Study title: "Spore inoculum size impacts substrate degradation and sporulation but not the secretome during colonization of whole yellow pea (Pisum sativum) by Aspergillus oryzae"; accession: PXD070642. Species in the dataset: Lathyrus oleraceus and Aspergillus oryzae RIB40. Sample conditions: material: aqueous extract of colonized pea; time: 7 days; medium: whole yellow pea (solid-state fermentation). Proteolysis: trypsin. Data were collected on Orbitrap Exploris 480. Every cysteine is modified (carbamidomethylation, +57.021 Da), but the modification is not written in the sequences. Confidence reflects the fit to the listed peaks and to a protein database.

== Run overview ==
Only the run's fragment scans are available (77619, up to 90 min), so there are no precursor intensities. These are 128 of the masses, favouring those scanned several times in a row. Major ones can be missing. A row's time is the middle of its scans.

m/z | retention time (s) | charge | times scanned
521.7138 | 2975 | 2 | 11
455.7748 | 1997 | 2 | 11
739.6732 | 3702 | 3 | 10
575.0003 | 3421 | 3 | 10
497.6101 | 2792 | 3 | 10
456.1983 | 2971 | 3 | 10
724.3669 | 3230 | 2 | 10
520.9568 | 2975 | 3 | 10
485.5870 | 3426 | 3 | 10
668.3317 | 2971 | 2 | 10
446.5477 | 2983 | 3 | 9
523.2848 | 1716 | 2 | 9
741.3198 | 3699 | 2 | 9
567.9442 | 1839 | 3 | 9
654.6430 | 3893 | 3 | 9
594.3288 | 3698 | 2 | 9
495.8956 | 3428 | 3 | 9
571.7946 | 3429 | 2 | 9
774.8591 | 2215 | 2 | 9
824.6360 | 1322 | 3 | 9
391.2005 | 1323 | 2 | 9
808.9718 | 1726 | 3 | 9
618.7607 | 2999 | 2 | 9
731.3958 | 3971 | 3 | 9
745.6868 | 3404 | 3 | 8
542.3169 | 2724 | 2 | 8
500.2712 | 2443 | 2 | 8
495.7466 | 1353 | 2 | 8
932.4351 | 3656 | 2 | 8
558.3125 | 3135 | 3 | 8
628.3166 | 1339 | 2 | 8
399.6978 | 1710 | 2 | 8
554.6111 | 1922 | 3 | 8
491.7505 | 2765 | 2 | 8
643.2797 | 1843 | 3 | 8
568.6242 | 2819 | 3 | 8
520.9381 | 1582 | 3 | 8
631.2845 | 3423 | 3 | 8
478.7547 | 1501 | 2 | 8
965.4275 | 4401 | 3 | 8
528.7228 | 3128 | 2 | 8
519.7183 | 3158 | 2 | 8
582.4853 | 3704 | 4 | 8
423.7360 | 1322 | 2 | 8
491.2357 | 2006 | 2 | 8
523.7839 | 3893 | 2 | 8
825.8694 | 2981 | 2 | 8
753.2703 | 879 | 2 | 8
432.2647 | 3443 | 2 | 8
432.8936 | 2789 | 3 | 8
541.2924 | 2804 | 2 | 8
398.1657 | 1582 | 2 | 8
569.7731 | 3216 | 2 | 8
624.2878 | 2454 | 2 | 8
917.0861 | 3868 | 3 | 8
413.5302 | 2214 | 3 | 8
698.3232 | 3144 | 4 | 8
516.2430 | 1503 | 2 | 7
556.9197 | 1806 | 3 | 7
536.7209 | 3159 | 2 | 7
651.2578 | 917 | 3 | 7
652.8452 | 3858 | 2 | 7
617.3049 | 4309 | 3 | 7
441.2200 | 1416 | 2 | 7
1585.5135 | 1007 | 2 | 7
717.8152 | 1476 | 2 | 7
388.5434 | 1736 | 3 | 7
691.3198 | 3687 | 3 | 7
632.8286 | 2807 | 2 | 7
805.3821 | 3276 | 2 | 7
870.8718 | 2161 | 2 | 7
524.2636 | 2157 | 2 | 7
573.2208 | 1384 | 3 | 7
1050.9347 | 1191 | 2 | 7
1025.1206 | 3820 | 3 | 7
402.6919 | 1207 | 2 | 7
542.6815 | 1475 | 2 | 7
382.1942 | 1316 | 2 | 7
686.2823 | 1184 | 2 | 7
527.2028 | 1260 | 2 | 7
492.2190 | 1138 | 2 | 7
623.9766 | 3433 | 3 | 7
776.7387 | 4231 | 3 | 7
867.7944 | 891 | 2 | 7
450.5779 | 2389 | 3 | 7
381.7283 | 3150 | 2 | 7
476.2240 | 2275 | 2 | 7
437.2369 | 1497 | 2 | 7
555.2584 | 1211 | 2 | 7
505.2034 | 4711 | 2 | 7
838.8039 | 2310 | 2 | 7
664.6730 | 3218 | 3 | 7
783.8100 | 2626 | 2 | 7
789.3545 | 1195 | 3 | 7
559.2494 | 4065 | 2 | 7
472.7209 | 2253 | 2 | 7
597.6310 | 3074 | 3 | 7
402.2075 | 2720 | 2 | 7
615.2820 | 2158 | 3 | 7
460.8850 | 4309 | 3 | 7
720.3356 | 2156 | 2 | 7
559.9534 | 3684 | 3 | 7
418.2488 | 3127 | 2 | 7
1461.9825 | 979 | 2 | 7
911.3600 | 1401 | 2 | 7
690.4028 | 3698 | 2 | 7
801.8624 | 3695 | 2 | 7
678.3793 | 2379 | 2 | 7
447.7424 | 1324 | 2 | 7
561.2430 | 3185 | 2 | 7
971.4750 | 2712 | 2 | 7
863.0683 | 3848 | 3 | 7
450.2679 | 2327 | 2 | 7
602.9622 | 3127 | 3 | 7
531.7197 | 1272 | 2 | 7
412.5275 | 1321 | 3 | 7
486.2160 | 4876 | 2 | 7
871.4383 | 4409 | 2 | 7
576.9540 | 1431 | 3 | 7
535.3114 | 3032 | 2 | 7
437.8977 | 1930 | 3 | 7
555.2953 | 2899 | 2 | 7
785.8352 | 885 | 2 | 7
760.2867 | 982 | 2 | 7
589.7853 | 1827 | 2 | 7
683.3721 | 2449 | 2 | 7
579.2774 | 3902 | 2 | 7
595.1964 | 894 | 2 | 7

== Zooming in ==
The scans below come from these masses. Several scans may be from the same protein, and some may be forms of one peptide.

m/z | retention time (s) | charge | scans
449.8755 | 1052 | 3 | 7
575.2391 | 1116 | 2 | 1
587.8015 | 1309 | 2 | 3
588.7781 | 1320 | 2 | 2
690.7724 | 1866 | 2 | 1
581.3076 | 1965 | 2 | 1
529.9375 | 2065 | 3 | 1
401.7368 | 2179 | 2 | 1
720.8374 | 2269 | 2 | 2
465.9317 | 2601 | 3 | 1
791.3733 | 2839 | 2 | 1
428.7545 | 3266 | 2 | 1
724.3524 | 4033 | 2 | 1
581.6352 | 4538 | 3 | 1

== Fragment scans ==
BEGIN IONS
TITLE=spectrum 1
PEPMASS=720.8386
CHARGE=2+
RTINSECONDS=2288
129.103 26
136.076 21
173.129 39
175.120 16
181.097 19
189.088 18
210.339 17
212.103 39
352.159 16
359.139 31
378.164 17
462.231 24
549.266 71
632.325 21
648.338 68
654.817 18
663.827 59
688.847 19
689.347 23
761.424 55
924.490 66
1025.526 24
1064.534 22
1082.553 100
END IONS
Peptide call: GGPM(+15.99)GTYLVSASER (very strong)
From: DNA, SC102 (AO090102000058, Q2UB96)
Identified fragments: Y immonium = 136.08, y_1 = 175.12, b_3 = 212.10, b_4 = 359.14, y_4 = 462.23, y_5 = 549.27, y_6 = 648.34, y_12-H2O²⁺ = 654.82, y_12²⁺ = 663.83, precursor-CH4SO²⁺ = 688.85, precursor-CH4SO²⁺ 13C = 689.35, y_7 = 761.42, y_8 = 924.49, y_9 = 1025.53, y_10-H2O = 1064.53, y_10 = 1082.55

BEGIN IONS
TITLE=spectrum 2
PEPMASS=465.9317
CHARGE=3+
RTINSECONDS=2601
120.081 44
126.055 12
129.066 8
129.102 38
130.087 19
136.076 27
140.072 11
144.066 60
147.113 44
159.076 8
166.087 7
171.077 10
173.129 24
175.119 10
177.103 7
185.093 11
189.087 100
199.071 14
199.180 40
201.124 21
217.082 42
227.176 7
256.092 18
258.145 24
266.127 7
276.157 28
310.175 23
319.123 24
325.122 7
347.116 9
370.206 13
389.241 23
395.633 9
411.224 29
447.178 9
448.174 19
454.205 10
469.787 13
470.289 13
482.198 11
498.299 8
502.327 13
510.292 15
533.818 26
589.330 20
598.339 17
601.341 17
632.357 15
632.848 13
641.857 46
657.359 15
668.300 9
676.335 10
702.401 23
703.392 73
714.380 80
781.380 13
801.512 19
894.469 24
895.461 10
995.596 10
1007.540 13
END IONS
Peptide call: LSEAGHSVLLIEK (very strong)
From: DNA, SC102 (AO090102000058, Q2UB96)
Identified fragments: y_1-H2O = 129.10, y_1-NH3 = 130.09, y_1 = 147.11, a_2 = 173.13, b_2 = 201.12, y_2-H2O = 258.15, AGH internal = 266.13, y_2 = 276.16, y_3 = 389.24, y_8²⁺ = 469.79, y_8²⁺ 13C = 470.29, y_9²⁺ = 498.30, y_4 = 502.33, y_10²⁺ = 533.82, y_11-H2O²⁺ = 589.33, y_11²⁺ = 598.34, y_12-H2O²⁺ = 632.85, y_12²⁺ = 641.86, b_8 = 781.38, y_7 = 801.51, b_9 = 894.47, y_9 = 995.60
Probable co-eluting peptide: DTGFVTYK, 2+, precursor 465.73. Ions: b_2 = 217.08, y_2 = 310.18, y_3 = 411.22, y_4 = 510.29, y_5 = 657.36, y_6 = 714.38

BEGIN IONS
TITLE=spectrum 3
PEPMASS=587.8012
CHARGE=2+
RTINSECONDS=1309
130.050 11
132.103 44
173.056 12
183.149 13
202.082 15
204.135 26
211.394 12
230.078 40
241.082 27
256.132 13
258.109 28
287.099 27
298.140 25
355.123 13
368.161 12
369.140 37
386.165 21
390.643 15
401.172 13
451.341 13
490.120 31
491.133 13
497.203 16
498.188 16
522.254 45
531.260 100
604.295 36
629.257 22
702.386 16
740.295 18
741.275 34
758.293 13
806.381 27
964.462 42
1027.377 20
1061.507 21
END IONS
Peptide call: IPGTTTPSTDGK (strong)
From: DNA, SC102 (AO090102000058, Q2UB96)
Identified fragments: a_2 = 183.15, y_2 = 204.14, y_11-H2O²⁺ = 522.25, y_11²⁺ = 531.26, y_6 = 604.30, y_8 = 806.38, y_10 = 964.46, y_11 = 1061.51

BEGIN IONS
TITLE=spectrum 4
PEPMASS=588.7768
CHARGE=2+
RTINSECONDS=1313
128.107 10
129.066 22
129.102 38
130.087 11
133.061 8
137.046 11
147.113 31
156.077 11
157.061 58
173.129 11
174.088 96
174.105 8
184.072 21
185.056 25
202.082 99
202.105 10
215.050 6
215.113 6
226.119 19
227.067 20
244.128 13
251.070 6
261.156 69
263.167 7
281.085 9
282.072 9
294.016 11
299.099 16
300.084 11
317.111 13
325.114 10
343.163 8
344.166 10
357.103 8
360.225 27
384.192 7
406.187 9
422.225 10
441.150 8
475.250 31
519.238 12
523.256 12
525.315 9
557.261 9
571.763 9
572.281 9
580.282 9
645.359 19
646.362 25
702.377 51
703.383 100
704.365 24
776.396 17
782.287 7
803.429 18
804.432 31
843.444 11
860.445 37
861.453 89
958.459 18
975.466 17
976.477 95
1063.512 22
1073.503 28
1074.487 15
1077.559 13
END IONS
Peptide call: NSDGTGGIDVNK (very strong)
From: DNA, SC038 (AO090038000518, Q2U2B9)
Identified fragments: y_1-H2O = 129.10, y_1-NH3 = 130.09, y_1 = 147.11, a_2 = 174.09, b_2-H2O = 184.07, b_2-NH3 = 185.06, b_2 = 202.08, y_2-NH3 = 244.13, y_2 = 261.16, b_3-H2O = 299.10, b_3-NH3 = 300.08, b_3 = 317.11, GGID internal = 343.16, b_4-NH3 = 357.10, y_3 = 360.23, y_4 = 475.25, y_6 = 645.36, y_7 = 702.38, y_8 = 803.43, y_9 = 860.45, y_10-NH3 = 958.46, y_10 = 975.47

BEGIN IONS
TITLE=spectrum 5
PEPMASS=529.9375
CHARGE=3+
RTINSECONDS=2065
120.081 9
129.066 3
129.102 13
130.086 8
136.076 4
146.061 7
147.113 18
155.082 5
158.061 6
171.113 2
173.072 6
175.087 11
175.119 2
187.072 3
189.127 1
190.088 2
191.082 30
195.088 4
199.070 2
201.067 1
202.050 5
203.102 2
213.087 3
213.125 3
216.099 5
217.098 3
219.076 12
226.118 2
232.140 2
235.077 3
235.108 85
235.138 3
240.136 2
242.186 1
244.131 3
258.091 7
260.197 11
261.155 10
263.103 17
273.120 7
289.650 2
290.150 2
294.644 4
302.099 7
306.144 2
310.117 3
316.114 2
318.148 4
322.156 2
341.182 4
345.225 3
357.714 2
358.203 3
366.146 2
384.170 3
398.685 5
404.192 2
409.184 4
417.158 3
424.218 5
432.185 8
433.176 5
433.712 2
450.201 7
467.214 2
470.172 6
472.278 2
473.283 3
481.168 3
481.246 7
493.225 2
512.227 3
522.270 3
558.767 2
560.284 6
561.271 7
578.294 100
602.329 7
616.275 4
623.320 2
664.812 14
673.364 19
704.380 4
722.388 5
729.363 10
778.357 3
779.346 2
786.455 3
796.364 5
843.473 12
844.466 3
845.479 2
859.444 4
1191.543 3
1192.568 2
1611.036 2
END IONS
Peptide call: HGDVITVHPCPDIK (strong)
From: DNA, SC102 (AO090102000107, Q2UB52)
Identified fragments: y_1-H2O = 129.10, y_1-NH3 = 130.09, y_1 = 147.11, b_2 = 195.09, y_2-H2O = 242.19, y_2 = 260.20, b_3 = 310.12, y_3-NH3 = 358.20, b_4 = 409.18, y_7²⁺ = 433.71, y_4 = 472.28, b_5 = 522.27, b_10²⁺ = 558.77, b_6 = 623.32, b_12²⁺ = 664.81, b_7-H2O = 704.38, b_7 = 722.39, y_6 = 729.36, b_8 = 859.44

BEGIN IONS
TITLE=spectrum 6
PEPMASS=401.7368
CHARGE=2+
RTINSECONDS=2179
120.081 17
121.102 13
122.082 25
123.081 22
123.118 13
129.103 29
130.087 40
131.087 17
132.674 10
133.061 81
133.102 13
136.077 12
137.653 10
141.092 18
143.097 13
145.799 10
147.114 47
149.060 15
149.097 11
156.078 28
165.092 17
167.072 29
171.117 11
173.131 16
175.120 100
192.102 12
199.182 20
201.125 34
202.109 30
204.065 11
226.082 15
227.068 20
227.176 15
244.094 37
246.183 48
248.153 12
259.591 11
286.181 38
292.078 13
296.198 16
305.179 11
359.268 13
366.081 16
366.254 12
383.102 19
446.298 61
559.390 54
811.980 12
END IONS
Peptide call: ENISLVK (strong)
Identified fragments: y_1-H2O = 129.10, y_1-NH3 = 130.09, y_1 = 147.11, b_2-H2O = 226.08, b_2-NH3 = 227.07, b_2 = 244.09, y_2 = 246.18, y_3 = 359.27, y_4 = 446.30, y_5 = 559.39

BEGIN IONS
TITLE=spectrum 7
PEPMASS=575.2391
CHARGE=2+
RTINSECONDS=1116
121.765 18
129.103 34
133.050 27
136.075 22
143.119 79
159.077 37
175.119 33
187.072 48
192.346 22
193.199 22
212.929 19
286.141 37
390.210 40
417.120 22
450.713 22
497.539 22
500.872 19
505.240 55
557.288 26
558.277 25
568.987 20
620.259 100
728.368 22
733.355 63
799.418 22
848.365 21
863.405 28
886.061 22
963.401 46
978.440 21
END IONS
Peptide call: ADDDLDDGSAR (very strong)
From: DNA, SC102 (AO090102000107, Q2UB52)
Identified fragments: a_2 = 159.08, y_1 = 175.12, b_2 = 187.07, y_4 = 390.21, b_4 = 417.12, y_5 = 505.24, y_6 = 620.26, y_7 = 733.36, y_8 = 848.37, y_9 = 963.40

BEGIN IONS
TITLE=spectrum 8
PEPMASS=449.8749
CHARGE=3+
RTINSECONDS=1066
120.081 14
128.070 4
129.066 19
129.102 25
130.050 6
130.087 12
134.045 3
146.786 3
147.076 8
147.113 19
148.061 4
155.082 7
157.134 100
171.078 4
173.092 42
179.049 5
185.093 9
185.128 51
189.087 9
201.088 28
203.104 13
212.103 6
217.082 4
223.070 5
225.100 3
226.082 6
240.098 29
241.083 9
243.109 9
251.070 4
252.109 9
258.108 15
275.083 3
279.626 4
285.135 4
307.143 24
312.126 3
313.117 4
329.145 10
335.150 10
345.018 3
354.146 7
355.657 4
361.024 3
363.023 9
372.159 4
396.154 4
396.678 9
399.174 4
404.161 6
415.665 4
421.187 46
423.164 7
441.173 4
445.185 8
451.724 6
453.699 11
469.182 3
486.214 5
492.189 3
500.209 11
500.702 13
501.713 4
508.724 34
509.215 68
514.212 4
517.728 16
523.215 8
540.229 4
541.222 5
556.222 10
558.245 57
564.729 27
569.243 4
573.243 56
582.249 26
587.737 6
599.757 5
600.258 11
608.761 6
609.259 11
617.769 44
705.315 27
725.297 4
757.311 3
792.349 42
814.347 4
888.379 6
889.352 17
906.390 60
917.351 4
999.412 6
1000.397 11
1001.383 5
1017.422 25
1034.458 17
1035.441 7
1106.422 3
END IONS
Peptide call: LAEQNSFHNCK (very strong)
From: DNA, SC038 (AO090038000518, Q2U2B9)
Identified fragments: F immonium = 120.08, y_1-H2O = 129.10, y_1-NH3 = 130.09, y_1 = 147.11, a_2 = 157.13, AE-CO internal = 173.09, b_2 = 185.13, AE internal = 201.09, EQ-H2O internal = 240.10, QN internal = 243.11, HN internal = 252.11, EQ internal = 258.11, NC internal = 275.08, y_4²⁺ = 279.63, FH internal = 285.14, y_2 = 307.14, AEQ internal = 329.15, y_6²⁺ = 396.68, y_3-NH3 = 404.16, y_3 = 421.19, y_7-NH3²⁺ = 445.19, y_7²⁺ = 453.70, NSFH internal = 486.21, y_8-H2O²⁺ = 508.72, y_8-NH3²⁺ = 509.22, y_8²⁺ = 517.73, y_4-NH3 = 541.22, y_4 = 558.25, y_9-H2O²⁺ = 573.24, y_9²⁺ = 582.25, y_10-H2O²⁺ = 608.76, y_10-NH3²⁺ = 609.26, y_10²⁺ = 617.77, y_5 = 705.32, y_6 = 792.35, y_7-H2O = 888.38, y_7 = 906.39, y_8-NH3 = 1017.42, y_8 = 1034.46

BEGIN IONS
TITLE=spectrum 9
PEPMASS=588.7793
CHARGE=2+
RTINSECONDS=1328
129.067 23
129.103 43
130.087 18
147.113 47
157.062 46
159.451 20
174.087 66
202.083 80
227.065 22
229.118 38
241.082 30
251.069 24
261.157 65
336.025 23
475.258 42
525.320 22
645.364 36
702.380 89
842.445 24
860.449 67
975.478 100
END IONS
The same precursor as scan 4 and at about the same time. The peaks in common include scan 4's b_2, y_1, y_2, y_4, y_6, y_7, y_9 and y_10.
Peptide call: NSDGTGGIDVNK (very strong)
From: DNA, SC038 (AO090038000518, Q2U2B9)
Identified fragments: y_1-H2O = 129.10, y_1-NH3 = 130.09, y_1 = 147.11, a_2 = 174.09, b_2 = 202.08, ID internal = 229.12, y_2 = 261.16, y_4 = 475.26, y_6 = 645.36, y_7 = 702.38, y_9-H2O = 842.45, y_9 = 860.45, y_10 = 975.48

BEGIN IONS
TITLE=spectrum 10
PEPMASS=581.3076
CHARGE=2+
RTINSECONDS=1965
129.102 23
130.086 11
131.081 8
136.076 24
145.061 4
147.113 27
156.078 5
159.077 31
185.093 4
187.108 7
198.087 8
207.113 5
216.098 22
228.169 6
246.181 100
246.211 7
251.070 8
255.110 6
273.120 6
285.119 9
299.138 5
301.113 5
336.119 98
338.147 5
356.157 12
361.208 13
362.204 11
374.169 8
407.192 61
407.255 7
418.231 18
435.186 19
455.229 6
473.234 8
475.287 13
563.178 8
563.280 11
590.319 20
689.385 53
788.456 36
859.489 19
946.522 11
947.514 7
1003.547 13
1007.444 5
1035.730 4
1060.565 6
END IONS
Peptide call: TGGSAVVDLNTK (very strong)
From: DNA, SC102 (AO090102000058, Q2UB96)
Identified fragments: y_1-H2O = 129.10, y_1-NH3 = 130.09, a_2 = 131.08, GS internal = 145.06, y_1 = 147.11, b_2 = 159.08, b_3-H2O = 198.09, b_3 = 216.10, GGSA internal = 273.12, b_4-H2O = 285.12, b_5-H2O = 356.16, y_3 = 362.20, b_5 = 374.17, b_6-H2O = 455.23, b_6 = 473.23, y_4 = 475.29, y_5 = 590.32, y_6 = 689.39, y_7 = 788.46, y_8 = 859.49, y_9 = 946.52, y_10 = 1003.55, y_11 = 1060.57

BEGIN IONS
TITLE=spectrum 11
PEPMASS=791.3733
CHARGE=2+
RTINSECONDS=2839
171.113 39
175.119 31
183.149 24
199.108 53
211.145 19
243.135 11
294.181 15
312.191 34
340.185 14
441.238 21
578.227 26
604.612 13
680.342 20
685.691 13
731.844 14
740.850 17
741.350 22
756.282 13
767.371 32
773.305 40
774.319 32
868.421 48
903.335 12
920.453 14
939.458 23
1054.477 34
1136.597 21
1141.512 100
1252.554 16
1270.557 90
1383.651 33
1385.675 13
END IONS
Peptide call: TPIESDATSYLNDR (very strong)
From: DNA, SC102 (AO090102000058, Q2UB96)
Identified fragments: a_2 = 171.11, y_1 = 175.12, PI-CO internal = 183.15, b_2 = 199.11, PI internal = 211.15, IE internal = 243.14, b_3-H2O = 294.18, b_3 = 312.19, PIE internal = 340.19, b_4 = 441.24, y_5 = 680.34, y_13-H2O²⁺ = 731.84, y_13²⁺ = 740.85, y_13²⁺ 13C = 741.35, y_6 = 767.37, y_7 = 868.42, y_8 = 939.46, y_9 = 1054.48, y_10 = 1141.51, y_11-H2O = 1252.55, y_11 = 1270.56, y_12 = 1383.65

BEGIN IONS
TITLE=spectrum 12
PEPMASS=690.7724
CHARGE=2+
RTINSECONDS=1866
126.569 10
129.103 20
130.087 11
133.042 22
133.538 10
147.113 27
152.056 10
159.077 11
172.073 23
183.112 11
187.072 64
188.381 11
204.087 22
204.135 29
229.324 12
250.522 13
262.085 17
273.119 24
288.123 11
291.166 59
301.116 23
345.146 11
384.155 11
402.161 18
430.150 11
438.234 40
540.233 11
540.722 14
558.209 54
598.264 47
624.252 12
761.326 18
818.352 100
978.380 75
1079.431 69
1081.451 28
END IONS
Peptide call: GGGETCGYCFSGK isolated at M+1 (very strong)
From: DNA, SC038 (AO090038000518, Q2U2B9)
Identified fragments: y_1-H2O = 129.10, y_1-NH3 = 130.09, C(cam) immonium = 133.04, y_1 = 147.11, GE-CO internal = 159.08, b_3 = 172.07, GE internal = 187.07, y_2 = 204.14, TC internal = 262.09, a_4 = 273.12, y_3 = 291.17, b_4 = 301.12, b_5-H2O = 384.16, b_5 = 402.16, y_4 = 438.23, y_5 = 598.26, y_11-H2O²⁺ = 624.25, y_6 = 761.33, y_7 = 818.35, y_8 = 978.38, y_9 = 1079.43

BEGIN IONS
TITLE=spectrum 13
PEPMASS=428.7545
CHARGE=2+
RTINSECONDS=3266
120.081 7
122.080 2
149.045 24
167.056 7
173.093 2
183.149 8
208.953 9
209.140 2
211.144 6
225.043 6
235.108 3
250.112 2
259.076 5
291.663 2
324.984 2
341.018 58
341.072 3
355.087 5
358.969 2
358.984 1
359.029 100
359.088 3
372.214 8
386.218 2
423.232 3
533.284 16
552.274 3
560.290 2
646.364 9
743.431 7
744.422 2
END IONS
Peptide call: LPLFGGPR (strong)
From: DNA, SC111 (AO090701000476, Q2U8D0)
Identified fragments: F immonium = 120.08, a_2 = 183.15, b_2 = 211.14, y_7²⁺ = 372.21, y_4 = 386.22, y_5 = 533.28, y_6 = 646.36, y_7 = 743.43

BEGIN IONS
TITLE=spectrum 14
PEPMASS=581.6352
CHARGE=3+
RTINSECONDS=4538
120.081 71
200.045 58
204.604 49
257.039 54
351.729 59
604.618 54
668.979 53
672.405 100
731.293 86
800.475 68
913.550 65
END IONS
Peptide call: DESDVNAVIQGIQNLK (strong)
From: DNA, SC102 (AO090102000058, Q2UB96)
Identified fragments: y_6 = 672.41, b_7 = 731.29, y_7 = 800.48, y_8 = 913.55

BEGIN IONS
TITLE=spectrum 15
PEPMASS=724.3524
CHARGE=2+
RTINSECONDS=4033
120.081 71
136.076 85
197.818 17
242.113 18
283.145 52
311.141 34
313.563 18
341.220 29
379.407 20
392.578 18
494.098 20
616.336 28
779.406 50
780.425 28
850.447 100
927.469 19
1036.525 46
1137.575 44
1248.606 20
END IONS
Peptide call: YFTWAYEQALR (very strong)
From: DNA, SC012 (AO090012000590, Q2UCH2)
Identified fragments: F immonium = 120.08, Y immonium = 136.08, a_2 = 283.15, b_2 = 311.14, y_6 = 779.41, y_7 = 850.45, y_8 = 1036.53, y_9 = 1137.58

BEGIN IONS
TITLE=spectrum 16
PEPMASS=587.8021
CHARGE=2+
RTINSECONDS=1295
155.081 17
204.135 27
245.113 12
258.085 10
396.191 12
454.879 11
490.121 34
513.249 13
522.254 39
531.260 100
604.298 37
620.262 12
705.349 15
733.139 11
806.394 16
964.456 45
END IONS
Same precursor as scan 3 and at about the same time. Recurring here: that scan's y_2, y_6, y_8, y_10 and y_11²⁺.
Peptide call: IPGTTTPSTDGK (very strong)
From: DNA, SC102 (AO090102000058, Q2UB96)
Identified fragments: PG internal = 155.08, y_2 = 204.14, y_11-H2O²⁺ = 522.25, y_11²⁺ = 531.26, y_6 = 604.30, y_7 = 705.35, y_8 = 806.39, y_10 = 964.46

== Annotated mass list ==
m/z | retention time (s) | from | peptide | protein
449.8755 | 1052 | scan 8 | LAEQNSFHNCK | DNA, SC038 (Q2U2B9)
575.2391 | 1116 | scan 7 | ADDDLDDGSAR | DNA, SC102 (Q2UB52)
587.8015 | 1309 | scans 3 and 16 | IPGTTTPSTDGK | DNA, SC102 (Q2UB96)
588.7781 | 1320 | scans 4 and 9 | NSDGTGGIDVNK | DNA, SC038 (Q2U2B9)
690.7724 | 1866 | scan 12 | GGGETCGYCFSGK isolated at M+1 | DNA, SC038 (Q2U2B9)
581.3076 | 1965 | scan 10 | TGGSAVVDLNTK | DNA, SC102 (Q2UB96)
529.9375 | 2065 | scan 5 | HGDVITVHPCPDIK | DNA, SC102 (Q2UB52)
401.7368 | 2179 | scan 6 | ENISLVK | -
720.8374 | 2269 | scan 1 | GGPM(+15.99)GTYLVSASER | DNA, SC102 (Q2UB96)
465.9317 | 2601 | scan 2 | LSEAGHSVLLIEK | DNA, SC102 (Q2UB96)
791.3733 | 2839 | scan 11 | TPIESDATSYLNDR | DNA, SC102 (Q2UB96)
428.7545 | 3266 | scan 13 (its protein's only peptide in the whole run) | LPLFGGPR | DNA, SC111 (Q2U8D0) (rests on one peptide)
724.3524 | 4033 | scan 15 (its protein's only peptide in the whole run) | YFTWAYEQALR | DNA, SC012 (Q2UCH2) (rests on one peptide)
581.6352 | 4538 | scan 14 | DESDVNAVIQGIQNLK | DNA, SC102 (Q2UB96)

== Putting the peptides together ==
- Scans 1, 2, 3, 10, 11, 14 and 16: 6 peptides of DNA, SC102 (AO090102000058, Q2UB96). These scans cover residues 272-284, 381-392, 440-453, 577-590, 671-686 and 737-748 of its 789 residues.
- Scans 4, 8, 9 and 12: 3 peptides of DNA, SC038 (AO090038000518, Q2U2B9). These scans cover residues 65-75 and 86-110 of its 113 residues.
- Scans 5 and 7: 2 peptides of DNA, SC102 (AO090102000107, Q2UB52). These scans cover residues 91-101 and 114-127 of its 821 residues.